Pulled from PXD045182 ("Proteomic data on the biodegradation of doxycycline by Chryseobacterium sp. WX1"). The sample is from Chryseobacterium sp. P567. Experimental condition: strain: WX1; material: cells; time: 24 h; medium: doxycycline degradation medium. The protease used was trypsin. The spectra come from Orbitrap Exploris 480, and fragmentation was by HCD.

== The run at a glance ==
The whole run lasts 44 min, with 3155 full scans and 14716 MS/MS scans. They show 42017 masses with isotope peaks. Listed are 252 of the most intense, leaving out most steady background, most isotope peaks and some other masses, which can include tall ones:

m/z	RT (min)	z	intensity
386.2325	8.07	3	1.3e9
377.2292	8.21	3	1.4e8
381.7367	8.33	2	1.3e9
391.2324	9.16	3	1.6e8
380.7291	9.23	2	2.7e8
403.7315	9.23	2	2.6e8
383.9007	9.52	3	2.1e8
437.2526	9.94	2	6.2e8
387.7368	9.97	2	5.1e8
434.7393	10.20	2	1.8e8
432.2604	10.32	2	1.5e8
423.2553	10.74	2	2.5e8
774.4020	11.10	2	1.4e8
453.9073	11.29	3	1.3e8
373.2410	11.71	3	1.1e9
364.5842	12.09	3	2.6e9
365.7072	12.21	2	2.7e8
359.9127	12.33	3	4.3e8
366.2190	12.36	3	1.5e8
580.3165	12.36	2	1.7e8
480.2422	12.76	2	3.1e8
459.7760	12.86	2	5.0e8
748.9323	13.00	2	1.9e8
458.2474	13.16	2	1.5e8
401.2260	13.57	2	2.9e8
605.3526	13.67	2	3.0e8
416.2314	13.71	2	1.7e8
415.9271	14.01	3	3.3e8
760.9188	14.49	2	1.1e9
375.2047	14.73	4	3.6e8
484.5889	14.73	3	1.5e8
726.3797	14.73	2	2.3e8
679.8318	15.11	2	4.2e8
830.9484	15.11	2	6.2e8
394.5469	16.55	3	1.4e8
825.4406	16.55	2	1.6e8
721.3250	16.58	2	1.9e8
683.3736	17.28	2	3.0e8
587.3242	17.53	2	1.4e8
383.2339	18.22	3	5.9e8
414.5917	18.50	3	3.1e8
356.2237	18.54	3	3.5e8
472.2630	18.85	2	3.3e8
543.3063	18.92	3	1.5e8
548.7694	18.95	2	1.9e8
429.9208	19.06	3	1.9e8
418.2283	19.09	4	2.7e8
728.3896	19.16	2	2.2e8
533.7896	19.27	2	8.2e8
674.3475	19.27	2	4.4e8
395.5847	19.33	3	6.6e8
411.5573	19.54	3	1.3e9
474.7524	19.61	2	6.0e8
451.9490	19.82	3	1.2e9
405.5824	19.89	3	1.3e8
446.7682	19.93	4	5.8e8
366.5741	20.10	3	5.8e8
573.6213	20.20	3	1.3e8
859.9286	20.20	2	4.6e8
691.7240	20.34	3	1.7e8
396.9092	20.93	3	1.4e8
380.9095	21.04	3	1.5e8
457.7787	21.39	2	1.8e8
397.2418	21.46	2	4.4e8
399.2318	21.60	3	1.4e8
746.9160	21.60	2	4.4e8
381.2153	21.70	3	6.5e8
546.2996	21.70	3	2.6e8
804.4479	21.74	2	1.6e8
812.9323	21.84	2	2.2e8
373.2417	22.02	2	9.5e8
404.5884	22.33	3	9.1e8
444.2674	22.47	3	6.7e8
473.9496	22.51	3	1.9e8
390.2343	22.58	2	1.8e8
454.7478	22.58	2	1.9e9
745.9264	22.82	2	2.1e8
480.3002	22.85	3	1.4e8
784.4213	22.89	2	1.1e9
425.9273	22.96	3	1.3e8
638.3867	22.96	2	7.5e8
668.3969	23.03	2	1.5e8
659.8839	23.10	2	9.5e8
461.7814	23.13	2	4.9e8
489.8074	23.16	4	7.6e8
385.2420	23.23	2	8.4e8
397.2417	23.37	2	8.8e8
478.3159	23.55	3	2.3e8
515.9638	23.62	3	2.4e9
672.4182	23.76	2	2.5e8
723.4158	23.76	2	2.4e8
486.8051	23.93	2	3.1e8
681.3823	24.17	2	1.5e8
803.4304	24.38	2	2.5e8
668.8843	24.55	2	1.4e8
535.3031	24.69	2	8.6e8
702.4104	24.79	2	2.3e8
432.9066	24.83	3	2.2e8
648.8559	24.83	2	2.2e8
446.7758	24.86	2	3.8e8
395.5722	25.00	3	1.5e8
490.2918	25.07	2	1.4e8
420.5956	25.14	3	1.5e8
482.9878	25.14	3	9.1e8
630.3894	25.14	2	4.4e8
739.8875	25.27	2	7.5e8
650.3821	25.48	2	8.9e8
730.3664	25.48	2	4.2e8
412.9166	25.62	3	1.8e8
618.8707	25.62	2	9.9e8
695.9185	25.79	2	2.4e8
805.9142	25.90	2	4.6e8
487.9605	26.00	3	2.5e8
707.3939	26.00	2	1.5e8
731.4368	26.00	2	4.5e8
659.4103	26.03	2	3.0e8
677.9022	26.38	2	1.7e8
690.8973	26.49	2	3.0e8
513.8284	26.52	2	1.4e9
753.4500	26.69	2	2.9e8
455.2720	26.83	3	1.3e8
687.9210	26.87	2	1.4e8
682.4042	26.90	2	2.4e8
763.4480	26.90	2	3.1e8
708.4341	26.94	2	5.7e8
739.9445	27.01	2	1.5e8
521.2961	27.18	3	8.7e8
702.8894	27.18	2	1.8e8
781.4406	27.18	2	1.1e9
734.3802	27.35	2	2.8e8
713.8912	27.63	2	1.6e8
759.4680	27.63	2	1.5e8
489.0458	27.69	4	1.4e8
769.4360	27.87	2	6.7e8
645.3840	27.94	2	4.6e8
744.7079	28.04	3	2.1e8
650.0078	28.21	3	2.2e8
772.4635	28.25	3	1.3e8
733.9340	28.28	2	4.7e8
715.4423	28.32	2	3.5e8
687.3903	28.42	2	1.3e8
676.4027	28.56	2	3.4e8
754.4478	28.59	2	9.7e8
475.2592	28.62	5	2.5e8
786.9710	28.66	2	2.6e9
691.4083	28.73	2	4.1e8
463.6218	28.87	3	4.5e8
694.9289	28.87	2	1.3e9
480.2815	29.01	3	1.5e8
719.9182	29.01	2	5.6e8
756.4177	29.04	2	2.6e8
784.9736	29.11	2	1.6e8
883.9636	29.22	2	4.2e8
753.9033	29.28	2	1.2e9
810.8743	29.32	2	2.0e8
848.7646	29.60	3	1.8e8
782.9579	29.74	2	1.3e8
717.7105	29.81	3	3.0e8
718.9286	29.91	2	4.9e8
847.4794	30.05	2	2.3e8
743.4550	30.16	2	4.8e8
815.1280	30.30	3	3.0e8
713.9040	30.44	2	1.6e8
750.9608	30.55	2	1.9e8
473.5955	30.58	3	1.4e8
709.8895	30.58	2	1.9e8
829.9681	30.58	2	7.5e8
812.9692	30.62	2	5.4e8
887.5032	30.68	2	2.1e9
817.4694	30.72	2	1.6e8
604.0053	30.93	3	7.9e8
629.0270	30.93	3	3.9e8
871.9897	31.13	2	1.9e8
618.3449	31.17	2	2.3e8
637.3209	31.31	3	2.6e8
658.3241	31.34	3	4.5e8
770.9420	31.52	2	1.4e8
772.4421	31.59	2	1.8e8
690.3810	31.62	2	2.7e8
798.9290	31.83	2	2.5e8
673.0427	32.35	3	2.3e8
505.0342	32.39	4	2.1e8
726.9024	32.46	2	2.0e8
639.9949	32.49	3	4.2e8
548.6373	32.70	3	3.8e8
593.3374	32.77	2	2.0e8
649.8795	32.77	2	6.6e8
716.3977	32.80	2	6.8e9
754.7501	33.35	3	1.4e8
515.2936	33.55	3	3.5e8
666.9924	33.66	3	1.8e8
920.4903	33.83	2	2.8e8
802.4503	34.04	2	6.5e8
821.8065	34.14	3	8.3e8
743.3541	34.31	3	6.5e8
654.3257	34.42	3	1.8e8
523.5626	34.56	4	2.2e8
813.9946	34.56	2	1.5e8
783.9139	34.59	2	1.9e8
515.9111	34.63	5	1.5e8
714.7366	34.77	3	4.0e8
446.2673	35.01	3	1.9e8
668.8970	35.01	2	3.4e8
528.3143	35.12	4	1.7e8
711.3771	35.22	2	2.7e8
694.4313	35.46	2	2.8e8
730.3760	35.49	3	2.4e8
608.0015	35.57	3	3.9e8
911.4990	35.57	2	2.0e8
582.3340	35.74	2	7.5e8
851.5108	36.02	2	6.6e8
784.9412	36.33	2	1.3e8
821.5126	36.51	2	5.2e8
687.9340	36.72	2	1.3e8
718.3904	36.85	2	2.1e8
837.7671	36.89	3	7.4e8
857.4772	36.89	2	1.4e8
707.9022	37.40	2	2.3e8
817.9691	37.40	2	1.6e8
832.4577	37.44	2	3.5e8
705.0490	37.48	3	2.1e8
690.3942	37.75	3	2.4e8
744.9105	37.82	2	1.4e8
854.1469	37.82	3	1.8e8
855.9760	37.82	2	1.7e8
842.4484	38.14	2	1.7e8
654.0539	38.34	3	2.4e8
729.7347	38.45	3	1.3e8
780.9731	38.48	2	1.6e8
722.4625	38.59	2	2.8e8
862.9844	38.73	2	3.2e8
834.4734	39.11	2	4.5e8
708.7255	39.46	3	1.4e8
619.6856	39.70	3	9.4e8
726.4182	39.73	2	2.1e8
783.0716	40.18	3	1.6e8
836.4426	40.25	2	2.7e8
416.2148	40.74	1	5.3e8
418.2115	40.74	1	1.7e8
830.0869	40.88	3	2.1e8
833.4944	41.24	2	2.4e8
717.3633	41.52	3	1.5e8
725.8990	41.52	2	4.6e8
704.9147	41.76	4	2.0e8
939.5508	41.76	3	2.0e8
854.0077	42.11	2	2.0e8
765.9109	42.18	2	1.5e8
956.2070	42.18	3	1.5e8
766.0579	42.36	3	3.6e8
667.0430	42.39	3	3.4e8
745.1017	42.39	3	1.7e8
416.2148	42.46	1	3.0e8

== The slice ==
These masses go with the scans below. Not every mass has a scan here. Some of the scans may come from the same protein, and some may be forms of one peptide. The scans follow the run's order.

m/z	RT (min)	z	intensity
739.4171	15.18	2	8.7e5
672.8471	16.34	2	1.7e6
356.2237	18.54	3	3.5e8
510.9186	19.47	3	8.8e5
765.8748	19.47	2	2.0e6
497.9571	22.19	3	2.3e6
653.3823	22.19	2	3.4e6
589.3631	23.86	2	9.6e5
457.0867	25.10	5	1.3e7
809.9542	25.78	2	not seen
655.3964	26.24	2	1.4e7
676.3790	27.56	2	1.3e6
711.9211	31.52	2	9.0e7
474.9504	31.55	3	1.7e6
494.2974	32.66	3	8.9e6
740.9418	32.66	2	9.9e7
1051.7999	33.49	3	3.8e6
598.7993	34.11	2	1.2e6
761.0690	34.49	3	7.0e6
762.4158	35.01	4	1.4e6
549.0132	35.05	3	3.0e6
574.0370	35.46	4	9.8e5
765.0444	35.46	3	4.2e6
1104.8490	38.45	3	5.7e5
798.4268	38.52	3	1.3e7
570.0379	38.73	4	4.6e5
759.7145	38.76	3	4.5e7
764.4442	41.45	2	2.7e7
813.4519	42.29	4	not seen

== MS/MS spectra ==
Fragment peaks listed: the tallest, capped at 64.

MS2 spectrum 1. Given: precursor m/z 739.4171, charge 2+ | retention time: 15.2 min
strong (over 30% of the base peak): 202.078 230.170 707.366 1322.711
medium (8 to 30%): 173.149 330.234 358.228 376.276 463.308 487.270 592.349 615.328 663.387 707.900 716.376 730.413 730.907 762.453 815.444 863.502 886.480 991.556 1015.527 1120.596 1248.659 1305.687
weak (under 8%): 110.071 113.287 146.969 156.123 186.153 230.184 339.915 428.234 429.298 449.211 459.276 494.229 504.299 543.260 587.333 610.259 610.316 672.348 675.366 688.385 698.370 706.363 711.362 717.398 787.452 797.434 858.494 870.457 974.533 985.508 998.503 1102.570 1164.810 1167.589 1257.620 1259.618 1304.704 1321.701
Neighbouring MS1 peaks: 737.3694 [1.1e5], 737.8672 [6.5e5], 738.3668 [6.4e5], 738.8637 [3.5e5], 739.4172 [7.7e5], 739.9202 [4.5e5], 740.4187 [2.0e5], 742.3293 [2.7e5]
Sequence: [+229.1629]-QEQTVAESK[+229.1629]
ID confidence: 0.99
Lower-ranked matches: none
Protein: YceI family protein (EU348_01150, A0A411DHL6, Chryseobacterium indologenes)
Peaks accounted for:
| m/z | ion |
|---|---|
| 230.17 | cleaved tag |
| 330.23 | a1+ |
| 358.23 | b1+ |
| 376.28 | y1+ |
| 459.28 | a2+ |
| 463.31 | y2+ |
| 487.27 | b2+ |
| 587.33 | a3+ |
| 592.35 | y3+ |
| 615.33 | b3+ |
| 663.39 | y4+ |
| 688.39 | a4+ |
| 698.37 | b4-H2O+ |
| 716.38 | b4+ |
| 730.41 | p-H2O++ |
| 730.91 | p-NH3++ |
| 762.45 | y5+ |
| 787.45 | a5+ |
| 797.43 | b5-H2O+ |
| 815.44 | b5+ |
| 863.50 | y6+ |
| 886.48 | b6+ |
| 974.53 | y7-NH3+ |
| 991.56 | y7+ |
| 998.50 | b7-NH3+ |
| 1015.53 | b7+ |
| 1120.60 | y8+ |

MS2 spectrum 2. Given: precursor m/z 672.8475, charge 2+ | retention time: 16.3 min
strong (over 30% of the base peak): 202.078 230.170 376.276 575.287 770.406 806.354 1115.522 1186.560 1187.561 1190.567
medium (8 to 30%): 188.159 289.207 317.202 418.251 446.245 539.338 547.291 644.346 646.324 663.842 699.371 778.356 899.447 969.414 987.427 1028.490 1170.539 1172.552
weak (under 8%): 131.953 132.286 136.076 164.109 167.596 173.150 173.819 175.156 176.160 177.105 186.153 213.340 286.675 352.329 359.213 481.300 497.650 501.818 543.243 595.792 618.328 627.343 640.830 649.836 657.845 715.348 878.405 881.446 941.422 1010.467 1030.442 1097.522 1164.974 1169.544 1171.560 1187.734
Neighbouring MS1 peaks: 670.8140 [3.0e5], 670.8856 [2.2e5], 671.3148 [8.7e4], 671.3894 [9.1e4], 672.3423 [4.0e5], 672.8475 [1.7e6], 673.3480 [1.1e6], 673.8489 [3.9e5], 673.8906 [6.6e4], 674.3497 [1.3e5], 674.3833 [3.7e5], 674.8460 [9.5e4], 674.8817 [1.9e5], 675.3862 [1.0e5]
Sequence: [+229.1629]-SEEAC[+57.0215]YK[+229.1629]
ID confidence: 0.99
Lower-ranked matches: none
Protein: Dihydroorotase (EU348_19890, A0A411DSK7, Chryseobacterium indologenes)
Peaks accounted for:
| m/z | ion |
|---|---|
| 136.08 | Y immonium |
| 230.17 | cleaved tag |
| 289.21 | a1+ |
| 317.20 | b1+ |
| 376.28 | y1+ |
| 418.25 | a2+ |
| 446.25 | b2+ |
| 539.34 | y2+ |
| 547.29 | a3+ |
| 575.29 | b3+ |
| 618.33 | a4+ |
| 646.32 | b4+ |
| 663.84 | p-H2O++ |
| 699.37 | y3+ |
| 770.41 | y4+ |
| 778.36 | a5+ |
| 806.35 | b5+ |
| 881.45 | y5-H2O+ |
| 899.45 | y5+ |
| 941.42 | a6+ |
| 969.41 | b6+ |
| 1028.49 | y6+ |

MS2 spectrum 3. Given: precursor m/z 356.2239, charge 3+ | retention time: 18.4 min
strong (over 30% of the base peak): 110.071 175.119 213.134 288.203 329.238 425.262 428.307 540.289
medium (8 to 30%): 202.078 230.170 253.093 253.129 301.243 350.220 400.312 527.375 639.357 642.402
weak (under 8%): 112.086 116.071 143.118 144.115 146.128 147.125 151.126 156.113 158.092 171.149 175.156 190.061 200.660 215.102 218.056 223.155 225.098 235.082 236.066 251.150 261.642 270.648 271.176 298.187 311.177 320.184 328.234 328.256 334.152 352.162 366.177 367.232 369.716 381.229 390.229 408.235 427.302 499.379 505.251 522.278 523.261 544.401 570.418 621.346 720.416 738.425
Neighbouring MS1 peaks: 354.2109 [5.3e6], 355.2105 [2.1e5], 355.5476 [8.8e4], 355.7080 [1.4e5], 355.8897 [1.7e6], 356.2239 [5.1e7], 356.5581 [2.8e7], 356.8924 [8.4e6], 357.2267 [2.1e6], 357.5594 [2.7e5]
Sequence: [+229.1629]-VVVDHIR
ID confidence: 0.99
Lower-ranked matches: none
Protein: Alanine--tRNA ligase (alaS, A0AAJ1VKA2, Chryseobacterium gambrini)
Peaks accounted for:
| m/z | ion |
|---|---|
| 110.07 | H immonium |
| 112.09 | R-NH3 immonium |
| 158.09 | y1-NH3+ |
| 175.12 | y1+ |
| 213.13 | y3++ |
| 215.10 | int VD |
| 223.16 | int HI-CO |
| 225.10 | int DH-CO |
| 230.17 | cleaved tag |
| 251.15 | int HI |
| 253.09 | int DH |
| 261.64 | y4-H2O++ |
| 270.65 | y4++ |
| 271.18 | y2-NH3+ |
| 288.20 | y2+ |
| 301.24 | a1+ |
| 311.18 | y5-H2O++ |
| 320.18 | y5++ |
| 329.24 | b1+ |
| 350.22 | p-H2O+++ |
| 352.16 | int VDH |
| 366.18 | int DHI |
| 369.72 | y6++ |
| 381.23 | b5-H2O++ |
| 400.31 | a2+ |
| 408.24 | y3-NH3+ |
| 425.26 | y3+ |
| 428.31 | b2+ |
| 499.38 | a3+ |
| 522.28 | y4-H2O+ |
| 523.26 | y4-NH3+ |
| 527.38 | b3+ |
| 540.29 | y4+ |
| 621.35 | y5-H2O+ |
| 639.36 | y5+ |
| 642.40 | b4+ |
| 720.42 | y6-H2O+ |
| 738.43 | y6+ |

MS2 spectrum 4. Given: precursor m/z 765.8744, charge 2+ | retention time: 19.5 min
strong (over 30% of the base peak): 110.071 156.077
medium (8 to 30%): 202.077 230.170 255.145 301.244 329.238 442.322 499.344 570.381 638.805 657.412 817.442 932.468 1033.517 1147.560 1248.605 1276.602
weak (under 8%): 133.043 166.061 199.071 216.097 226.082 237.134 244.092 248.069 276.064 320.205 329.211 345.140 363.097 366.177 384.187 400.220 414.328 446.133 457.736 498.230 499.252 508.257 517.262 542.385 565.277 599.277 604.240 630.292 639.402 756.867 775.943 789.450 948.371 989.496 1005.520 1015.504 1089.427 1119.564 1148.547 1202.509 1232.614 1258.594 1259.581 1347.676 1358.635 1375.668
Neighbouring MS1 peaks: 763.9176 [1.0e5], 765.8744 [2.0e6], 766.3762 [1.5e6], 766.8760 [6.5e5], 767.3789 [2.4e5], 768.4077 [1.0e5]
Sequence: [+229.1629]-VIGASC[+57.0215]DTNEVH
ID confidence: 0.99
Lower-ranked matches: none
Protein: Thioredoxin peroxidase (EU348_21310, A0A411DT93, Chryseobacterium indologenes)
Peaks accounted for:
| m/z | ion |
|---|---|
| 110.07 | H immonium |
| 133.04 | C(cam) immonium |
| 156.08 | y1+ |
| 216.10 | int TN |
| 226.08 | int NE-H2O |
| 230.17 | cleaved tag |
| 237.13 | y2-H2O+ |
| 244.09 | int NE |
| 248.07 | int SC[+57.0215] |
| 255.15 | y2+ |
| 276.06 | int C[+57.0215]D |
| 301.24 | a1+ |
| 329.24 | b1+ |
| 345.14 | int TNE |
| 363.10 | int SC[+57.0215]D |
| 366.18 | y3-H2O+ |
| 384.19 | y3+ |
| 414.33 | a2+ |
| 442.32 | b2+ |
| 498.23 | y4+ |
| 499.34 | b3+ |
| 542.39 | a4+ |
| 570.38 | b4+ |
| 599.28 | y5+ |
| 639.40 | b5-H2O+ |
| 657.41 | b5+ |
| 756.87 | p-H2O++ |
| 789.45 | a6+ |
| 817.44 | b6+ |
| 932.47 | b7+ |
| 1005.52 | a8+ |
| 1015.50 | b8-H2O+ |
| 1033.52 | b8+ |
| 1089.43 | y10+ |
| 1119.56 | a9+ |
| 1147.56 | b9+ |
| 1202.51 | y11+ |
| 1248.61 | a10+ |
| 1258.59 | b10-H2O+ |
| 1259.58 | b10-NH3+ |
| 1276.60 | b10+ |
| 1347.68 | a11+ |
| 1358.64 | b11-NH3+ |
| 1375.67 | b11+ |

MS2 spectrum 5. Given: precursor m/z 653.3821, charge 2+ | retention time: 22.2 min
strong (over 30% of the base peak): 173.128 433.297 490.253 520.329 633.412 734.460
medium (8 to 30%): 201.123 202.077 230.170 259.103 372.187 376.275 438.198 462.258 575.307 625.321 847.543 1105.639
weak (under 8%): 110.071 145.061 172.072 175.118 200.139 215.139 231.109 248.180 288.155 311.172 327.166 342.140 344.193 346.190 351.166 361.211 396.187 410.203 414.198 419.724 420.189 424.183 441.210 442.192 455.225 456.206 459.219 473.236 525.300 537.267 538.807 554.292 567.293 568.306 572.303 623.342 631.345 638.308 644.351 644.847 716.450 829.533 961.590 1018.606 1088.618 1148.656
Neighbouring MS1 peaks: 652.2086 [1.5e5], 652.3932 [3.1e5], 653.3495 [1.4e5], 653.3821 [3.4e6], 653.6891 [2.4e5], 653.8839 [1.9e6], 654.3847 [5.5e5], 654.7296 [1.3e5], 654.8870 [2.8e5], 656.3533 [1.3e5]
Sequence: TVSGNLTLSGK[+229.1629]
ID confidence: 0.99
Lower-ranked matches: none
Protein: YceI family protein (EU348_01150, A0A411DHL6, Chryseobacterium indologenes)
Peaks accounted for:
| m/z | ion |
|---|---|
| 145.06 | int SG |
| 172.07 | int GN |
| 173.13 | a2+ |
| 201.12 | b2+ |
| 215.14 | int LT |
| 230.17 | cleaved tag |
| 259.10 | int SGN |
| 288.16 | b3+ |
| 327.17 | b4-H2O+ |
| 372.19 | int SGNL |
| 376.28 | y1+ |
| 433.30 | y2+ |
| 441.21 | b5-H2O+ |
| 442.19 | b5-NH3+ |
| 459.22 | b5+ |
| 520.33 | y3+ |
| 554.29 | b6-H2O+ |
| 572.30 | b6+ |
| 633.41 | y4+ |
| 716.45 | y5-H2O+ |
| 734.46 | y5+ |
| 829.53 | y6-H2O+ |
| 847.54 | y6+ |
| 961.59 | y7+ |
| 1018.61 | y8+ |
| 1088.62 | y9-NH3+ |
| 1105.64 | y9+ |

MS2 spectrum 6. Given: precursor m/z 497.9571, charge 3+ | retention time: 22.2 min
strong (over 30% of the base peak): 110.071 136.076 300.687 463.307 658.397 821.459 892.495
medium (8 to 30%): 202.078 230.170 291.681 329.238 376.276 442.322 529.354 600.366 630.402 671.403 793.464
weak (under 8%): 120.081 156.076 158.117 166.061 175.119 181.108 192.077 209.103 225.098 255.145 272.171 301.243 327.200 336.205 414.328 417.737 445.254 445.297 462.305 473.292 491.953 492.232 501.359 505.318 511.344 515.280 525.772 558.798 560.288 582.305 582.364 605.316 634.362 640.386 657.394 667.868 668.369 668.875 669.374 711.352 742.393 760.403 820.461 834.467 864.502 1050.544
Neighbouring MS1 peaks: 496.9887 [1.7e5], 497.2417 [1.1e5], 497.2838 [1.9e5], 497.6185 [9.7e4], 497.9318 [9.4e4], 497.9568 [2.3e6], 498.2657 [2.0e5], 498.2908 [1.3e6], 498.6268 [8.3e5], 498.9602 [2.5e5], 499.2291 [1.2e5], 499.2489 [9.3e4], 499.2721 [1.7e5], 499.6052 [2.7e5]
Sequence: [+229.1629]-VISEYAHSK[+229.1629]
ID confidence: 0.99
Lower-ranked matches: none
Protein: Serine acetyltransferase (EG352_03630, A0A1Z3W0F6, Chryseobacterium indologenes)
Peaks accounted for:
| m/z | ion |
|---|---|
| 110.07 | H immonium |
| 136.08 | Y immonium |
| 181.11 | int AH-CO |
| 209.10 | int AH |
| 225.10 | int HS |
| 230.17 | cleaved tag |
| 291.68 | y3-H2O++ |
| 300.69 | y3++ |
| 301.24 | a1+ |
| 327.20 | y4-H2O++ |
| 329.24 | b1+ |
| 336.21 | y4++ |
| 376.28 | y1+ |
| 414.33 | a2+ |
| 417.74 | y5++ |
| 442.32 | b2+ |
| 445.30 | y2-H2O+ |
| 463.31 | y2+ |
| 491.95 | p-H2O+++ |
| 501.36 | a3+ |
| 511.34 | b3-H2O+ |
| 515.28 | b7++ |
| 525.77 | y7++ |
| 529.35 | b3+ |
| 558.80 | b8++ |
| 600.37 | y3+ |
| 630.40 | a4+ |
| 640.39 | b4-H2O+ |
| 658.40 | b4+ |
| 671.40 | y4+ |
| 793.46 | a5+ |
| 821.46 | b5+ |
| 834.47 | y5+ |
| 864.50 | a6+ |
| 892.50 | b6+ |
| 1050.54 | y7+ |

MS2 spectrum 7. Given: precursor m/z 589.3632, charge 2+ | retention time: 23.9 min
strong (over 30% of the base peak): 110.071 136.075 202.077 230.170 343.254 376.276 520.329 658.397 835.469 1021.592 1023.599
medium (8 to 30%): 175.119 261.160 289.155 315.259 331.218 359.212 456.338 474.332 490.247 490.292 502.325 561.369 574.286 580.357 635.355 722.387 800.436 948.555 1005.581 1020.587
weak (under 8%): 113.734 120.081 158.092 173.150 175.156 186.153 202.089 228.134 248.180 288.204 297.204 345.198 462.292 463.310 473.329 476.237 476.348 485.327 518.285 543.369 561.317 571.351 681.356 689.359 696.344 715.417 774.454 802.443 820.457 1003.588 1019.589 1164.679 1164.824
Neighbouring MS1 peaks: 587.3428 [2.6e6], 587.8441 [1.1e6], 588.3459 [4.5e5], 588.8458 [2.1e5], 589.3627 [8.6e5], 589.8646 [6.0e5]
Sequence: [+229.1629]-ILSDGSK[+229.1629]
ID confidence: 0.99
Lower-ranked matches: none
Protein: Histidine kinase (EU348_21810, A0A411DTK4, Chryseobacterium indologenes)
Peaks accounted for:
| m/z | ion |
|---|---|
| 230.17 | cleaved tag |
| 315.26 | a1+ |
| 343.25 | b1+ |
| 376.28 | y1+ |
| 456.34 | b2+ |
| 463.31 | y2+ |
| 520.33 | y3+ |
| 543.37 | b3+ |
| 580.36 | p-H2O++ |
| 635.36 | y4+ |
| 658.40 | b4+ |
| 715.42 | b5+ |
| 722.39 | y5+ |
| 774.45 | a6+ |
| 802.44 | b6+ |
| 835.47 | y6+ |

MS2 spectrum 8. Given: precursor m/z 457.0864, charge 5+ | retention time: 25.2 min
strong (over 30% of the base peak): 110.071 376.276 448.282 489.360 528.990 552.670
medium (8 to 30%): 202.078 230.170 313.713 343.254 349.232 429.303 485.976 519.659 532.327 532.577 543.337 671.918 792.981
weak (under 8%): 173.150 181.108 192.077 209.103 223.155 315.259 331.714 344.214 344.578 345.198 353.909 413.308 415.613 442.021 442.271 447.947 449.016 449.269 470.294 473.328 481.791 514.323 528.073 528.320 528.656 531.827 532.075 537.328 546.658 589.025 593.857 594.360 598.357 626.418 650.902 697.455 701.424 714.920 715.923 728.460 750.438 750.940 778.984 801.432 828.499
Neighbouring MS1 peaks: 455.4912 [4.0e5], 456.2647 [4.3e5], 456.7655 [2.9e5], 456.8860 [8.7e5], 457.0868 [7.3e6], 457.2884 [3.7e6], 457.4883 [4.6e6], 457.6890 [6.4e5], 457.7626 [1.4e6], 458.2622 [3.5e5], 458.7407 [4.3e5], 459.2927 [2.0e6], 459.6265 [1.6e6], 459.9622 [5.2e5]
Sequence: [+229.1629]-DK[+229.1629]K[+229.1629]PADLEAHLK[+229.1629]
ID confidence: 0.99
Lower-ranked matches: none
Protein: YceI family protein (EU348_01150, A0A411DHL6, Chryseobacterium indologenes)
Peaks accounted for:
| m/z | ion |
|---|---|
| 110.07 | H immonium |
| 181.11 | int AH-CO |
| 209.10 | int AH |
| 230.17 | cleaved tag |
| 313.71 | y3++ |
| 345.20 | b1+ |
| 349.23 | y4++ |
| 353.91 | b3+++ |
| 376.28 | y1+ |
| 448.28 | b6+++ |
| 470.29 | y6++ |
| 485.98 | b7+++ |
| 489.36 | y2+ |
| 528.99 | b8+++ |
| 552.67 | b9+++ |
| 598.36 | b10+++ |
| 626.42 | y3+ |
| 671.92 | b6++ |
| 697.46 | y4+ |
| 728.46 | b7++ |
| 792.98 | b8++ |
| 828.50 | b9++ |

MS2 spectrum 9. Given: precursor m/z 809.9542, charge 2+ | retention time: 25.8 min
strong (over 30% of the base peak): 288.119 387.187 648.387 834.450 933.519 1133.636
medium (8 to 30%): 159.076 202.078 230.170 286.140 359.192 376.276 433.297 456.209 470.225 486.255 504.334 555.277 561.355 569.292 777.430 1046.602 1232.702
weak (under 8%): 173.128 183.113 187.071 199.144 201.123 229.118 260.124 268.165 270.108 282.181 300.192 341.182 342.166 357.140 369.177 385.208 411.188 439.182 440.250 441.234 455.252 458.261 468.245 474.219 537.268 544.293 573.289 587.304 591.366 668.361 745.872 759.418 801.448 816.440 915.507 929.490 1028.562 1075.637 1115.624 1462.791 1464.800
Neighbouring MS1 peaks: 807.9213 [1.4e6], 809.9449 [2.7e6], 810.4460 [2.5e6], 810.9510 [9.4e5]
Sequence: TGEVVSIVGESGAGK[+229.1629]
ID confidence: 0.90
Lower-ranked matches: none
Protein: ABC transporter ATP-binding protein (EU348_21625, A0A411DTC8, Chryseobacterium indologenes)
Peaks accounted for:
| m/z | ion |
|---|---|
| 159.08 | b2+ |
| 173.13 | int SI-CO |
| 183.11 | int SI-H2O |
| 187.07 | int GE |
| 199.14 | int VV |
| 201.12 | int SI |
| 229.12 | int EV |
| 230.17 | cleaved tag |
| 260.12 | a3+ |
| 270.11 | b3-H2O+ |
| 282.18 | int VSI-H2O |
| 286.14 | int GEV |
| 288.12 | b3+ |
| 300.19 | int VSI |
| 359.19 | a4+ |
| 369.18 | b4-H2O+ |
| 376.28 | y1+ |
| 385.21 | int GEVV |
| 387.19 | b4+ |
| 433.30 | y2+ |
| 458.26 | y8-H2O++ |
| 468.25 | b5-H2O+ |
| 486.26 | b5+ |
| 504.33 | y3+ |
| 555.28 | b6-H2O+ |
| 561.36 | y4+ |
| 573.29 | b6+ |
| 648.39 | y5+ |
| 668.36 | b7-H2O+ |
| 759.42 | y14++ |
| 777.43 | y6+ |
| 816.44 | y7-H2O+ |
| 834.45 | y7+ |
| 915.51 | y8-H2O+ |
| 933.52 | y8+ |
| 1046.60 | y9+ |
| 1115.62 | y10-H2O+ |
| 1133.64 | y10+ |
| 1232.70 | y11+ |

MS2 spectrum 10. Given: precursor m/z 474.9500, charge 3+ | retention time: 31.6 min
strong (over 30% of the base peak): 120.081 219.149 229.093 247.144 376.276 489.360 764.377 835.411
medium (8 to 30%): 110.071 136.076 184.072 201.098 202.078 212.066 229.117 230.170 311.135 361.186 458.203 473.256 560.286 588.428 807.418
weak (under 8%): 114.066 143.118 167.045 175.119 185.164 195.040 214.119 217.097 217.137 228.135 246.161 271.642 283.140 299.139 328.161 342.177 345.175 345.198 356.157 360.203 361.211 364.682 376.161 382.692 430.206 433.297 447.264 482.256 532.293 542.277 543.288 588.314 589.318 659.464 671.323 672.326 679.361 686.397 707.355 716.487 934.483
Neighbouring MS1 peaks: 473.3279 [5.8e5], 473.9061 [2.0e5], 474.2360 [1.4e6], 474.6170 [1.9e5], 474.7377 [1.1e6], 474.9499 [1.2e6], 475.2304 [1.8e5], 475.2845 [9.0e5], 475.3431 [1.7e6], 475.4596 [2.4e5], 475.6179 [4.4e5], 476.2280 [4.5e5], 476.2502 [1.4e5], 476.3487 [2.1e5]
Sequence: [+229.1629]-DQSFGAVLK[+229.1629]
ID confidence: 0.99
Lower-ranked matches: none
Protein: DNA-binding response regulator (AOB46_08200, A0A0N0ZXA0, Chryseobacterium indologenes)
Peaks accounted for:
| m/z | ion |
|---|---|
| 120.08 | F immonium |
| 228.14 | int GAV |
| 230.17 | cleaved tag |
| 345.20 | b1+ |
| 376.28 | y1+ |
| 473.26 | b2+ |
| 489.36 | y2+ |
| 532.29 | a3+ |
| 542.28 | b3-H2O+ |
| 560.29 | b3+ |
| 588.43 | y3+ |
| 659.46 | y4+ |
| 679.36 | a4+ |
| 707.36 | b4+ |
| 716.49 | y5+ |
| 764.38 | b5+ |
| 807.42 | a6+ |
| 835.41 | b6+ |
| 934.48 | b7+ |

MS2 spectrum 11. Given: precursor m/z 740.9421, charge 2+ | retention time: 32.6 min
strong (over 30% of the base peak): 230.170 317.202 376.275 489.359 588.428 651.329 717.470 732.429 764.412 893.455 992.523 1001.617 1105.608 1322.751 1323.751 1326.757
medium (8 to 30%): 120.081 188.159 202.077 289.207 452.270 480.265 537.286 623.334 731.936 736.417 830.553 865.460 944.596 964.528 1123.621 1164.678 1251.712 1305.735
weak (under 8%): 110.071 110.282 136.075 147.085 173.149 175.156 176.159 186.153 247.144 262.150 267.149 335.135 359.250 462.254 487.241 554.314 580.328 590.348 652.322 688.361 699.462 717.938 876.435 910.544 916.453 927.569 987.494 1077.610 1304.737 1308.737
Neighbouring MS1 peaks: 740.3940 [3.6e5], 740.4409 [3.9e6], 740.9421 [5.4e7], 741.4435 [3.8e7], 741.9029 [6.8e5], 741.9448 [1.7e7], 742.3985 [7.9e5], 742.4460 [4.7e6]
Sequence: [+229.1629]-SYGNLEVLK[+229.1629]
ID confidence: 0.99
Lower-ranked matches: none
Protein: ABC transporter ATP-binding protein (EU348_21625, A0A411DTC8, Chryseobacterium indologenes)
Peaks accounted for:
| m/z | ion |
|---|---|
| 136.08 | Y immonium |
| 230.17 | cleaved tag |
| 289.21 | a1+ |
| 317.20 | b1+ |
| 335.14 | int YGN |
| 359.25 | y1-NH3+ |
| 376.28 | y1+ |
| 452.27 | a2+ |
| 462.25 | b2-H2O+ |
| 480.27 | b2+ |
| 489.36 | y2+ |
| 537.29 | b3+ |
| 588.43 | y3+ |
| 623.33 | a4+ |
| 651.33 | b4+ |
| 699.46 | y4-H2O+ |
| 717.47 | y4+ |
| 731.94 | p-H2O++ |
| 732.43 | p-NH3++ |
| 736.42 | a5+ |
| 764.41 | b5+ |
| 830.55 | y5+ |
| 865.46 | a6+ |
| 876.44 | b6-NH3+ |
| 893.46 | b6+ |
| 927.57 | y6-NH3+ |
| 944.60 | y6+ |
| 964.53 | a7+ |
| 992.52 | b7+ |
| 1001.62 | y7+ |
| 1077.61 | a8+ |
| 1105.61 | b8+ |
| 1164.68 | y8+ |

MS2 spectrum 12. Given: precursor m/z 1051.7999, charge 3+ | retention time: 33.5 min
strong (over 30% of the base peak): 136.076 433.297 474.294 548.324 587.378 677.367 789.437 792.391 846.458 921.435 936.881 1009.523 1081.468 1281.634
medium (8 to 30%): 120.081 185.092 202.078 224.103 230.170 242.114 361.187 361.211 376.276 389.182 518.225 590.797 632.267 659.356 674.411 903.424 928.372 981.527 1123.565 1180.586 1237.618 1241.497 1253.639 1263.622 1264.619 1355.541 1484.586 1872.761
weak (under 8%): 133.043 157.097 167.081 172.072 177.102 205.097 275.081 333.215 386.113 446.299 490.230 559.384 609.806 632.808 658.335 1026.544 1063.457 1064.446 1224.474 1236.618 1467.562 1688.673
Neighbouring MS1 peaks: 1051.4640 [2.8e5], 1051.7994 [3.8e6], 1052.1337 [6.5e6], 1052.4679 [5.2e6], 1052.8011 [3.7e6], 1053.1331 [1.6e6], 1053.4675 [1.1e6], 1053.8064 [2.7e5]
Sequence: [+229.1629]-MIISDGYNGTPSGFENC[+57.0215]C[+57.0215]EDEDGK[+229.1629]
ID confidence: 0.99
Lower-ranked matches: none
Protein: dCMP deaminase family protein (EU348_13075, A0A411DNW6, Chryseobacterium indologenes)
Peaks accounted for:
| m/z | ion |
|---|---|
| 120.08 | F immonium |
| 133.04 | C(cam) immonium |
| 136.08 | Y immonium |
| 157.10 | int PS-CO |
| 167.08 | int PS-H2O |
| 172.07 | int NG |
| 177.10 | int GF-CO |
| 185.09 | int PS |
| 205.10 | int GF |
| 224.10 | int PSG-H2O |
| 230.17 | cleaved tag |
| 242.11 | int PSG |
| 275.08 | int NC[+57.0215] |
| 333.22 | a1+ |
| 361.21 | b1+ |
| 376.28 | y1+ |
| 389.18 | int PSGF |
| 433.30 | y2+ |
| 446.30 | a2+ |
| 474.29 | b2+ |
| 518.23 | int PSGFE |
| 548.32 | y3+ |
| 559.38 | a3+ |
| 587.38 | b3+ |
| 632.27 | int PSGFEN |
| 659.36 | y4-H2O+ |
| 674.41 | b4+ |
| 677.37 | y4+ |
| 789.44 | b5+ |
| 792.39 | y5+ |
| 846.46 | b6+ |
| 903.42 | y6-H2O+ |
| 921.44 | y6+ |
| 928.37 | y14-NH3++ |
| 936.88 | y14++ |
| 981.53 | a7+ |
| 1009.52 | b7+ |
| 1063.46 | y7-H2O+ |
| 1064.45 | y7-NH3+ |
| 1081.47 | y7+ |
| 1123.57 | b8+ |
| 1180.59 | b9+ |
| 1224.47 | y8-NH3+ |
| 1241.50 | y8+ |
| 1253.64 | a10+ |
| 1263.62 | b10-H2O+ |
| 1264.62 | b10-NH3+ |
| 1281.63 | b10+ |
| 1355.54 | y9+ |
| 1467.56 | y10-NH3+ |
| 1484.59 | y10+ |
| 1688.67 | y12+ |
| 1872.76 | y14+ |

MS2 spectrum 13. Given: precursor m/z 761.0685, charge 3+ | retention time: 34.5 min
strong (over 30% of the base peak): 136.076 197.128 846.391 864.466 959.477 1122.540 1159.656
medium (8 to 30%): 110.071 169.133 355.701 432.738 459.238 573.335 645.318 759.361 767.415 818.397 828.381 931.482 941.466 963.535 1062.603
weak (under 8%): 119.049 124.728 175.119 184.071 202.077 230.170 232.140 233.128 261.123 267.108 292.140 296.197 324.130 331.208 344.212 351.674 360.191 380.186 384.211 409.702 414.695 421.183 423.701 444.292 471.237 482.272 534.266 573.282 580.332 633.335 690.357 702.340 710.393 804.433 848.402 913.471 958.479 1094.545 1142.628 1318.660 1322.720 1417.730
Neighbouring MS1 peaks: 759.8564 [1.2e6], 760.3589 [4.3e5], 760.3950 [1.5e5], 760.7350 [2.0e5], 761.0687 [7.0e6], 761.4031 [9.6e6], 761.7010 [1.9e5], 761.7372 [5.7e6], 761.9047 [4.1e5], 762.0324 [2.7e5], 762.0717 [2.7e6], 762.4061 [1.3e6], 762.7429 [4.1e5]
Sequence: [+229.1629]-NDWGGSLYPVVPGHEIVGR
ID confidence: 0.99
Lower-ranked matches: none
Protein: Hydroxyacid dehydrogenase (AOB46_06295, A0A0N0IX01, Chryseobacterium indologenes)
Peaks accounted for:
| m/z | ion |
|---|---|
| 110.07 | H immonium |
| 136.08 | Y immonium |
| 169.13 | int PV-CO |
| 175.12 | y1+ |
| 197.13 | int PV |
| 230.17 | cleaved tag |
| 232.14 | y2+ |
| 233.13 | int YP-CO |
| 261.12 | int YP |
| 267.11 | int HE |
| 292.14 | int PGH |
| 296.20 | int PVV |
| 324.13 | int GHE |
| 331.21 | y3+ |
| 344.21 | b1+ |
| 355.70 | y6++ |
| 360.19 | int YPV |
| 384.21 | y7++ |
| 421.18 | int PGHE |
| 432.74 | y8++ |
| 444.29 | y4+ |
| 459.24 | b2+ |
| 482.27 | y9++ |
| 534.27 | int PGHEI |
| 573.34 | y5+ |
| 580.33 | y11++ |
| 633.34 | int PGHEIV |
| 645.32 | b3+ |
| 702.34 | b4+ |
| 710.39 | y6+ |
| 759.36 | b5+ |
| 767.42 | y7+ |
| 818.40 | a6+ |
| 828.38 | b6-H2O+ |
| 846.39 | b6+ |
| 864.47 | y8+ |
| 931.48 | a7+ |
| 941.47 | b7-H2O+ |
| 959.48 | b7+ |
| 963.54 | y9+ |
| 1062.60 | y10+ |
| 1094.55 | a8+ |
| 1122.54 | b8+ |
| 1142.63 | y11-NH3+ |
| 1159.66 | y11+ |
| 1318.66 | b10+ |
| 1322.72 | y12+ |
| 1417.73 | b11+ |

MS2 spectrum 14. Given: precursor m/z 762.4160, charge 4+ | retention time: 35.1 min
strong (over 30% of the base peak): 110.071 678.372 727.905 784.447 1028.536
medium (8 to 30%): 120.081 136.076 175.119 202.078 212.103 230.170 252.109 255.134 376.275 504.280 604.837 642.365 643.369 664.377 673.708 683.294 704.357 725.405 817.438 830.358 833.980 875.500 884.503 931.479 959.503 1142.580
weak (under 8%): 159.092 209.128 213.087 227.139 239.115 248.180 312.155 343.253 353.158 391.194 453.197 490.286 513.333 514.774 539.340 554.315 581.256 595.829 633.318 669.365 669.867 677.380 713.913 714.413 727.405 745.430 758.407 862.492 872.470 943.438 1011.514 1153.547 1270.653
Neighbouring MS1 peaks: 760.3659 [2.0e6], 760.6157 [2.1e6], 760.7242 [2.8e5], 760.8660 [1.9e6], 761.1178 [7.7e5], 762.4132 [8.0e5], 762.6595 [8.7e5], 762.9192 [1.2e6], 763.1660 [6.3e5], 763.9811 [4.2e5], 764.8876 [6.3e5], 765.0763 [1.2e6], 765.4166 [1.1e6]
Sequence: [+229.1629]-DK[+229.1629]YNQTFVIVTHNPNLAEITDR
ID confidence: 0.99
Lower-ranked matches: none
Protein: ABC transporter ATP-binding protein (EU348_21625, A0A411DTC8, Chryseobacterium indologenes)
Peaks accounted for:
| m/z | ion |
|---|---|
| 110.07 | H immonium |
| 120.08 | F immonium |
| 136.08 | Y immonium |
| 175.12 | y1+ |
| 212.10 | int NP |
| 230.17 | cleaved tag |
| 239.12 | int TH |
| 252.11 | int HN |
| 353.16 | int THN |
| 391.19 | y3+ |
| 490.29 | b4++ |
| 504.28 | y4+ |
| 514.77 | y9++ |
| 554.32 | b5++ |
| 595.83 | b6-H2O++ |
| 604.84 | b6++ |
| 633.32 | y5+ |
| 669.37 | b7-H2O++ |
| 669.87 | b7-H2O++ isotope |
| 673.71 | b13+++ |
| 678.37 | b7++ |
| 704.36 | y6+ |
| 727.91 | b8++ |
| 784.45 | b9++ |
| 817.44 | y7+ |
| 833.98 | b10++ |
| 875.50 | b11-H2O++ |
| 884.50 | b11++ |
| 931.48 | y8+ |
| 1011.51 | y9-NH3+ |
| 1028.54 | y9+ |
| 1142.58 | y10+ |

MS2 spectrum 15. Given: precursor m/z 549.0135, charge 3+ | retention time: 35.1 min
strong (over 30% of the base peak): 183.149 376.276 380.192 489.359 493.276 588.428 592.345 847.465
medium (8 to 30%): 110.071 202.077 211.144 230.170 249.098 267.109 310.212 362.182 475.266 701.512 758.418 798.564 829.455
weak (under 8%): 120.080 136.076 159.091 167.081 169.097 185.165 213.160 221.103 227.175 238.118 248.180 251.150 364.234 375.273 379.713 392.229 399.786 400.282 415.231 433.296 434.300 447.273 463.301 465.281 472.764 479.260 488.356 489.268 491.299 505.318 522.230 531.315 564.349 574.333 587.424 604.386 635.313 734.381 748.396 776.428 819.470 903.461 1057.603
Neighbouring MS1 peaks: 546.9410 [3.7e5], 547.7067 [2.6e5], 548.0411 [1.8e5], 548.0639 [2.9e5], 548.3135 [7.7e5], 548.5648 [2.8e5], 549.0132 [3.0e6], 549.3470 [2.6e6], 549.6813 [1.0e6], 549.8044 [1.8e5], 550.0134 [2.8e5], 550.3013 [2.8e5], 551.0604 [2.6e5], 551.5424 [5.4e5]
Sequence: EHLIVPSAPIVLK[+229.1629]
ID confidence: 0.99
Lower-ranked matches: none
Protein: Alanine--tRNA ligase (alaS, A0AAJ1VKA2, Chryseobacterium gambrini)
Peaks accounted for:
| m/z | ion |
|---|---|
| 110.07 | H immonium |
| 169.10 | int AP |
| 183.15 | int PI-CO |
| 185.17 | int IV-CO |
| 211.14 | int PI |
| 213.16 | int IV |
| 227.18 | int LI |
| 230.17 | cleaved tag |
| 249.10 | b2-H2O+ |
| 251.15 | int HL |
| 267.11 | b2+ |
| 310.21 | int IVP |
| 362.18 | b3-H2O+ |
| 364.23 | int HLI |
| 376.28 | y1+ |
| 379.71 | b7-H2O++ |
| 380.19 | b3+ |
| 399.79 | y5++ |
| 415.23 | b8-H2O++ |
| 463.30 | int HLIV |
| 465.28 | a4+ |
| 472.76 | b9++ |
| 475.27 | b4-H2O+ |
| 489.36 | y2+ |
| 493.28 | b4+ |
| 564.35 | a5+ |
| 574.33 | b5-H2O+ |
| 588.43 | y3+ |
| 592.35 | b5+ |
| 701.51 | y4+ |
| 758.42 | b7-H2O+ |
| 776.43 | b7+ |
| 798.56 | y5+ |
| 819.47 | a8+ |
| 829.46 | b8-H2O+ |
| 847.47 | b8+ |
| 1057.60 | b10+ |

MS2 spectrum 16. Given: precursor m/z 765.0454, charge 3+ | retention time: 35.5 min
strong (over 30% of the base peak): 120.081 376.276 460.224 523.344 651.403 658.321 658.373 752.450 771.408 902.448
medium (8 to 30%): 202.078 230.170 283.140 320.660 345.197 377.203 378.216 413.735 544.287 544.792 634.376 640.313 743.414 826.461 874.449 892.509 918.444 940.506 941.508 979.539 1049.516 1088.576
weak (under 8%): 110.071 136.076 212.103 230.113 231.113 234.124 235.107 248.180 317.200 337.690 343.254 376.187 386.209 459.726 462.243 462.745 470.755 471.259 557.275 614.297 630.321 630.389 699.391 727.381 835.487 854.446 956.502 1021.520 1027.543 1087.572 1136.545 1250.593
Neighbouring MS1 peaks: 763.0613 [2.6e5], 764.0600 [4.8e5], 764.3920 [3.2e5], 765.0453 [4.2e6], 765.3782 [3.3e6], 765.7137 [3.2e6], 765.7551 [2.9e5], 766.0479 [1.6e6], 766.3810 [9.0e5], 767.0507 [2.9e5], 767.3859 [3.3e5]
Sequence: [+229.1629]-DDPTLMFSNSGM[+15.9949]TQFK[+229.1629]
ID confidence: 0.85
Lower-ranked matches: [+229.1629]-DDPTLM[+15.9949]FSNSGMTQFK[+229.1629] - 0.15
The peaks do not settle the modification site.
Protein: Alanine--tRNA ligase (alaS, A0AAJ1VKA2, Chryseobacterium gambrini)
Peaks accounted for under the best match:
| m/z | ion |
|---|---|
| 120.08 | F immonium |
| 212.10 | int TQ-H2O |
| 230.11 | int TQ |
| 230.17 | cleaved tag |
| 235.11 | int FS |
| 317.20 | a1+ |
| 345.20 | b1+ |
| 376.28 | y1+ |
| 460.22 | b2+ |
| 523.34 | y2+ |
| 557.28 | b3+ |
| 614.30 | y9-NH3++ |
| 634.38 | y3-NH3+ |
| 640.31 | b4-H2O+ |
| 651.40 | y3+ |
| 658.32 | b4+ |
| 743.41 | a5+ |
| 752.45 | y4+ |
| 771.41 | b5+ |
| 835.49 | y5-CH4SO+ |
| 874.45 | a6+ |
| 892.51 | y6-CH4SO+ |
| 902.45 | b6+ |
| 956.50 | y6+ |
| 979.54 | y7-CH4SO+ |
| 1021.52 | a7+ |
| 1049.52 | b7+ |
| 1136.55 | b8+ |
| 1250.59 | b9+ |

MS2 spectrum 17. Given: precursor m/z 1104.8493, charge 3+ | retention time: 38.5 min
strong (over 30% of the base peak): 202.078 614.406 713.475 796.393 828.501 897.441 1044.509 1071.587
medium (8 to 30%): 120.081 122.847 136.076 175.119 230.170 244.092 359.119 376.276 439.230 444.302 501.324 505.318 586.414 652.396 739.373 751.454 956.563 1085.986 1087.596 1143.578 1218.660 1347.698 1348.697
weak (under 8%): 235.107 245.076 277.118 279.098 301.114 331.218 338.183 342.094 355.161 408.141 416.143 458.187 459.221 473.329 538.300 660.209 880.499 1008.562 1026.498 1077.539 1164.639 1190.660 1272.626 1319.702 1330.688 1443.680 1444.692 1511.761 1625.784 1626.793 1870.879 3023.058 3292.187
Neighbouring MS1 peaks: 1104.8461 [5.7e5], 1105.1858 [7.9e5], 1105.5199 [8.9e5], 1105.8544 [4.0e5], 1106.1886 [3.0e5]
Sequence: [+229.1629]-TLGIVDQDFEYDEDGNEVFTGSNVTYR
ID confidence: 0.99
Lower-ranked matches: none
Protein: Thioredoxin peroxidase (EU348_21310, A0A411DT93, Chryseobacterium indologenes)
Peaks accounted for:
| m/z | ion |
|---|---|
| 120.08 | F immonium |
| 136.08 | Y immonium |
| 175.12 | y1+ |
| 230.17 | cleaved tag |
| 244.09 | int DQ |
| 245.08 | int DE |
| 277.12 | int FE |
| 279.10 | int YD |
| 301.11 | int GNE |
| 331.22 | b1+ |
| 338.18 | y2+ |
| 359.12 | int DQD |
| 408.14 | int EYD |
| 416.14 | int EDGN |
| 439.23 | y3+ |
| 444.30 | b2+ |
| 458.19 | int VDQD |
| 473.33 | a3+ |
| 501.32 | b3+ |
| 538.30 | y4+ |
| 586.41 | a4+ |
| 614.41 | b4+ |
| 713.48 | b5+ |
| 739.37 | y6+ |
| 796.39 | y7+ |
| 828.50 | b6+ |
| 897.44 | y8+ |
| 956.56 | b7+ |
| 1026.50 | y9-H2O+ |
| 1044.51 | y9+ |
| 1071.59 | b8+ |
| 1143.58 | y10+ |
| 1190.66 | a9+ |
| 1218.66 | b9+ |
| 1272.63 | y11+ |
| 1319.70 | a10+ |
| 1347.70 | b10+ |
| 1348.70 | b10+ isotope |
| 1443.68 | y13+ |
| 1444.69 | y13+ isotope |
| 1625.78 | b12+ |
| 1626.79 | b12+ isotope |

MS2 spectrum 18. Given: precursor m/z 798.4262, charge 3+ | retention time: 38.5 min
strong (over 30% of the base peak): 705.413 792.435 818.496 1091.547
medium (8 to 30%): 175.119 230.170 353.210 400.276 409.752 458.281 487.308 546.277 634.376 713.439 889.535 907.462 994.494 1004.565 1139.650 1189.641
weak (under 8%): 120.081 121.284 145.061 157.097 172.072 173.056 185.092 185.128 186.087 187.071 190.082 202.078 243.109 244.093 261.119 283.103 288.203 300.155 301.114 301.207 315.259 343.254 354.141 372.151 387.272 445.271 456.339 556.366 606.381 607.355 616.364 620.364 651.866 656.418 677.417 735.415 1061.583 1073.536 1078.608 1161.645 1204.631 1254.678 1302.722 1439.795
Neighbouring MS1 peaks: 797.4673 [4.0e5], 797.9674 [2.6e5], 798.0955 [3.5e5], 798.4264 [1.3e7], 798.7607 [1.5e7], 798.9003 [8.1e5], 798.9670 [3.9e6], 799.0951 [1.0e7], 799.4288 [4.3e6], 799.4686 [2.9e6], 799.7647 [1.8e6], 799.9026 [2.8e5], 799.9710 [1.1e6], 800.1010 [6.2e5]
Sequence: [+229.1629]-AVSFAIADGQLPSN[+0.9840]GGAGYVIR
ID confidence: 0.99
Lower-ranked matches: none
Protein: a variant or close relative of Alanine--tRNA ligase (alaS, A0AAJ1VKA2, Chryseobacterium gambrini)
Peaks accounted for:
| m/z | ion |
|---|---|
| 120.08 | F immonium |
| 145.06 | int DG-CO |
| 157.10 | int PS-CO |
| 173.06 | int DG |
| 175.12 | y1+ |
| 185.09 | int PS |
| 185.13 | int AI |
| 186.09 | int GQ |
| 187.07 | int AD |
| 230.17 | cleaved tag |
| 243.11 | int GGAG |
| 244.09 | int ADG |
| 288.20 | y2+ |
| 300.16 | int IAD |
| 301.11 | int DGQ |
| 301.21 | b1+ |
| 372.15 | int ADGQ |
| 387.27 | y3+ |
| 400.28 | b2+ |
| 487.31 | b3+ |
| 546.28 | y11++ |
| 606.38 | a4+ |
| 607.36 | y5+ |
| 616.36 | b4-H2O+ |
| 634.38 | b4+ |
| 677.42 | a5+ |
| 705.41 | b5+ |
| 735.42 | y7+ |
| 792.44 | y8+ |
| 818.50 | b6+ |
| 889.54 | b7+ |
| 907.46 | y9+ |
| 994.49 | y10+ |
| 1004.57 | b8+ |
| 1061.58 | b9+ |
| 1073.54 | y11-H2O+ |
| 1091.55 | y11+ |
| 1161.65 | a10+ |
| 1189.64 | b10+ |
| 1204.63 | y12+ |
| 1302.72 | b11+ |

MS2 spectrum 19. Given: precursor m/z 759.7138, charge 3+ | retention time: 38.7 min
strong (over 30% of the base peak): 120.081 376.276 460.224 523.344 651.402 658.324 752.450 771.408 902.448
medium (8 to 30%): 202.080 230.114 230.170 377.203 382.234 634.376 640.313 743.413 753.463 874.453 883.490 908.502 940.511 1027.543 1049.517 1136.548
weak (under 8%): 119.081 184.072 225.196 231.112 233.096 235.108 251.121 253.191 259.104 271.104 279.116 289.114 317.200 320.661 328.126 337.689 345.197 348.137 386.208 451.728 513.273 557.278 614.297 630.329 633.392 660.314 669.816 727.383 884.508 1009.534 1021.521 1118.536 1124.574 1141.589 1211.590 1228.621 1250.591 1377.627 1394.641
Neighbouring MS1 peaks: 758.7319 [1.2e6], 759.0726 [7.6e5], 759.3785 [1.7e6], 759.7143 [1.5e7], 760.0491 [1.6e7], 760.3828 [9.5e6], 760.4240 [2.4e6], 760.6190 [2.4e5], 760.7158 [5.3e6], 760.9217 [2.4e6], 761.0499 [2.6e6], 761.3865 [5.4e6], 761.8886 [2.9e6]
Compared with scan 16, this peptide measures about 15.99 Da lighter. The peaks in common include scan 16's b6+, b7+, b8+, b9+, y1+, y2+, y3+ and y4+. Shifted by that mass: that scan's y6+ to 940.51.
Sequence: [+229.1629]-DDPTLMFSNSGMTQFK[+229.1629]
ID confidence: 0.99
Lower-ranked matches: none
Protein: Alanine--tRNA ligase (alaS, A0AAJ1VKA2, Chryseobacterium gambrini)
Peaks accounted for:
| m/z | ion |
|---|---|
| 120.08 | F immonium |
| 184.07 | int SN-H2O |
| 202.08 | int SN |
| 230.11 | int TQ |
| 230.17 | cleaved tag |
| 233.10 | int MT |
| 235.11 | int FS |
| 251.12 | int MF-CO |
| 259.10 | int NSG |
| 271.10 | int SNS-H2O |
| 279.12 | int MF |
| 289.11 | int SNS |
| 317.20 | a1+ |
| 345.20 | b1+ |
| 376.28 | y1+ |
| 460.22 | b2+ |
| 523.34 | y2+ |
| 557.28 | b3+ |
| 630.33 | a4+ |
| 633.39 | y3-H2O+ |
| 634.38 | y3-NH3+ |
| 640.31 | b4-H2O+ |
| 651.40 | y3+ |
| 658.32 | b4+ |
| 743.41 | a5+ |
| 752.45 | y4+ |
| 771.41 | b5+ |
| 874.45 | a6+ |
| 883.49 | y5+ |
| 902.45 | b6+ |
| 940.51 | y6+ |
| 1009.53 | y7-H2O+ |
| 1021.52 | a7+ |
| 1027.54 | y7+ |
| 1049.52 | b7+ |
| 1118.54 | b8-H2O+ |
| 1136.55 | b8+ |
| 1141.59 | y8+ |
| 1211.59 | y9-NH3+ |
| 1228.62 | y9+ |
| 1250.59 | b9+ |
| 1377.63 | b11-NH3+ |
| 1394.64 | b11+ |

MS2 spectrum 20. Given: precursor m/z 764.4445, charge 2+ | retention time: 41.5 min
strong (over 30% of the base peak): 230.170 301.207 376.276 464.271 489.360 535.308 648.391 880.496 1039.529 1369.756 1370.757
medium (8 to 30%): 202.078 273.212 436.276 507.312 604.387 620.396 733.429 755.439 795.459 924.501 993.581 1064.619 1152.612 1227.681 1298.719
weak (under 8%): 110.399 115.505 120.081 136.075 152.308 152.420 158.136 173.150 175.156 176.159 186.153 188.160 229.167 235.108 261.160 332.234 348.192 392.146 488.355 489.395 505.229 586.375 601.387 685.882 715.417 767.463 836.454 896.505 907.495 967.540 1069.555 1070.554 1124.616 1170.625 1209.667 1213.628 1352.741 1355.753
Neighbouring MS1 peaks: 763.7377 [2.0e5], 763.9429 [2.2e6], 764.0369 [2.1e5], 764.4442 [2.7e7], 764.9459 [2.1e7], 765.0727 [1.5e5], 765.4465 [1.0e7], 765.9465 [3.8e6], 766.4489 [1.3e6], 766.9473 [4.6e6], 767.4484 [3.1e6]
Sequence: [+229.1629]-AYALFEDLK[+229.1629]
ID confidence: 0.99
Lower-ranked matches: none
Protein: ABC transporter ATP-binding protein (EU348_21625, A0A411DTC8, Chryseobacterium indologenes)
Peaks accounted for:
| m/z | ion |
|---|---|
| 120.08 | F immonium |
| 136.08 | Y immonium |
| 230.17 | cleaved tag |
| 235.11 | int YA |
| 261.16 | int LF |
| 273.21 | a1+ |
| 301.21 | b1+ |
| 348.19 | int YAL |
| 376.28 | y1+ |
| 392.15 | int FED |
| 436.28 | a2+ |
| 464.27 | b2+ |
| 489.36 | y2+ |
| 505.23 | int LFED |
| 507.31 | a3+ |
| 535.31 | b3+ |
| 586.38 | y3-H2O+ |
| 604.39 | y3+ |
| 620.40 | a4+ |
| 648.39 | b4+ |
| 715.42 | y4-H2O+ |
| 733.43 | y4+ |
| 755.44 | p-H2O++ |
| 767.46 | a5+ |
| 795.46 | b5+ |
| 880.50 | y5+ |
| 896.51 | a6+ |
| 924.50 | b6+ |
| 993.58 | y6+ |
| 1039.53 | b7+ |
| 1064.62 | y7+ |
| 1124.62 | a8+ |
| 1152.61 | b8+ |
| 1209.67 | y8-H2O+ |
| 1227.68 | y8+ |

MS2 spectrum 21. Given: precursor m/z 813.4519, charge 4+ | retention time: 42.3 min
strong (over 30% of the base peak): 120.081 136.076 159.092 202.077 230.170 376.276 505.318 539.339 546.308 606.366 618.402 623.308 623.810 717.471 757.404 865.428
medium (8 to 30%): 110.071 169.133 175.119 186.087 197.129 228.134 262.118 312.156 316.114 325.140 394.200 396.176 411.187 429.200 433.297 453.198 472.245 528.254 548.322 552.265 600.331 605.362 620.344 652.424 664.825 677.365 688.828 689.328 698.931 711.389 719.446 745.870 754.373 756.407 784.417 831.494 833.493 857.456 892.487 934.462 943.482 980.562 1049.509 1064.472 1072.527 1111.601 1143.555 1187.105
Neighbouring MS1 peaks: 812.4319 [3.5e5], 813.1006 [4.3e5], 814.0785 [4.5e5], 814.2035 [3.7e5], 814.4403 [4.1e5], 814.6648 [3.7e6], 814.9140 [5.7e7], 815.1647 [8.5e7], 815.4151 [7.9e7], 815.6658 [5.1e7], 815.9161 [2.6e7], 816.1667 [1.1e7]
Sequence: [+229.1629]-GYQLGADDYITK[+229.1629]PFDTELLLYK[+229.1629]
ID confidence: 0.90
Lower-ranked matches: none
Protein: DNA-binding response regulator (AOB46_08200, A0A0N0ZXA0, Chryseobacterium indologenes)
Peaks accounted for:
| m/z | ion |
|---|---|
| 120.08 | F immonium |
| 136.08 | Y immonium |
| 230.17 | cleaved tag |
| 376.28 | y1+ |
| 539.34 | y2+ |
| 652.42 | y3+ |
| 892.49 | b12++ |
| 1049.51 | b8+ |
| 1187.11 | b17++ |

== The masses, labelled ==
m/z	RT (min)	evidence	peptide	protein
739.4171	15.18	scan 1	[+229.1629]-QEQTVAESK[+229.1629]	YceI family protein (A0A411DHL6)
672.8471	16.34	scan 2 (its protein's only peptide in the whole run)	[+229.1629]-SEEAC[+57.0215]YK[+229.1629]	Dihydroorotase (A0A411DSK7) (rests on one peptide)
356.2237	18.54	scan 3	[+229.1629]-VVVDHIR	alaS
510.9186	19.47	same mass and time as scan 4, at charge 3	[+229.1629]-VIGASC[+57.0215]DTNEVH	Thioredoxin peroxidase (A0A411DT93)
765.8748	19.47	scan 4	[+229.1629]-VIGASC[+57.0215]DTNEVH	Thioredoxin peroxidase (A0A411DT93)
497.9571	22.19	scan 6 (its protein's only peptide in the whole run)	[+229.1629]-VISEYAHSK[+229.1629]	Serine acetyltransferase (A0A1Z3W0F6) (rests on one peptide)
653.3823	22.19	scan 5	TVSGNLTLSGK[+229.1629]	YceI family protein (A0A411DHL6)
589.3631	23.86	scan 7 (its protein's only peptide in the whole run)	[+229.1629]-ILSDGSK[+229.1629]	Histidine kinase (A0A411DTK4) (rests on one peptide)
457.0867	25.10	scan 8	[+229.1629]-DK[+229.1629]K[+229.1629]PADLEAHLK[+229.1629]	YceI family protein (A0A411DHL6)
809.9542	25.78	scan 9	TGEVVSIVGESGAGK[+229.1629]	ABC transporter ATP-binding protein (A0A411DTC8)
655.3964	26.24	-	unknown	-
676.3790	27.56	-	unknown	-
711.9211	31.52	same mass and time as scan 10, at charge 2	[+229.1629]-DQSFGAVLK[+229.1629]	DNA-binding response regulator (A0A0N0ZXA0)
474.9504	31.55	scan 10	[+229.1629]-DQSFGAVLK[+229.1629]	DNA-binding response regulator (A0A0N0ZXA0)
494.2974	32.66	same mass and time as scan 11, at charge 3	[+229.1629]-SYGNLEVLK[+229.1629]	ABC transporter ATP-binding protein (A0A411DTC8)
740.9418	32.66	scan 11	[+229.1629]-SYGNLEVLK[+229.1629]	ABC transporter ATP-binding protein (A0A411DTC8)
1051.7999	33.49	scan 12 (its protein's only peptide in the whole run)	[+229.1629]-MIISDGYNGTPSGFENC[+57.0215]C[+57.0215]EDEDGK[+229.1629]	dCMP deaminase family protein (A0A411DNW6) (rests on one peptide)
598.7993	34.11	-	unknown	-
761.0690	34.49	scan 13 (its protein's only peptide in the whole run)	[+229.1629]-NDWGGSLYPVVPGHEIVGR	Hydroxyacid dehydrogenase (A0A0N0IX01) (rests on one peptide)
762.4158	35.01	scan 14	[+229.1629]-DK[+229.1629]YNQTFVIVTHNPNLAEITDR	ABC transporter ATP-binding protein (A0A411DTC8)
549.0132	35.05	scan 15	EHLIVPSAPIVLK[+229.1629]	alaS
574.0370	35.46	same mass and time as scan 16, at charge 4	[+229.1629]-DDPTLMFSNSGM[+15.9949]TQFK[+229.1629] (site uncertain)	alaS
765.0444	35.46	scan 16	[+229.1629]-DDPTLMFSNSGM[+15.9949]TQFK[+229.1629] (site uncertain)	alaS
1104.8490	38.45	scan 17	[+229.1629]-TLGIVDQDFEYDEDGNEVFTGSNVTYR	Thioredoxin peroxidase (A0A411DT93)
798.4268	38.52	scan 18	[+229.1629]-AVSFAIADGQLPSN[+0.9840]GGAGYVIR	a variant or close relative of alaS
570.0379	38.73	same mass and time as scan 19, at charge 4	[+229.1629]-DDPTLMFSNSGMTQFK[+229.1629]	alaS
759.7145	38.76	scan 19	[+229.1629]-DDPTLMFSNSGMTQFK[+229.1629]	alaS
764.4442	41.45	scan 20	[+229.1629]-AYALFEDLK[+229.1629]	ABC transporter ATP-binding protein (A0A411DTC8)
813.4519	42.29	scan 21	[+229.1629]-GYQLGADDYITK[+229.1629]PFDTELLLYK[+229.1629]	DNA-binding response regulator (A0A0N0ZXA0)

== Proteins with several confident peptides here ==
- Scans 1, 5 and 8: 3 peptides of YceI family protein (EU348_01150, A0A411DHL6, Chryseobacterium indologenes). These scans cover residues 32-40, 107-118 and 155-165 of its 225 residues.
- Scans 3, 15, 16, 18 and 19: 4 peptides of Alanine--tRNA ligase (alaS, A0AAJ1VKA2, Chryseobacterium gambrini) or of its close relatives.
- Scans 4 and 17: 2 peptides of Thioredoxin peroxidase (EU348_21310, A0A411DT93, Chryseobacterium indologenes). These scans cover residues 72-83 and 114-140 of its 210 residues.
- Scans 9, 11, 14 and 20: 4 peptides of ABC transporter ATP-binding protein (EU348_21625, A0A411DTC8, Chryseobacterium indologenes). These scans cover residues 10-18, 26-40, 123-131 and 190-211 of its 222 residues.
- Scans 10 and 21: 2 peptides of DNA-binding response regulator (AOB46_08200, A0A0N0ZXA0, Chryseobacterium indologenes). These scans cover residues 11-19 and 92-113 of its 228 residues.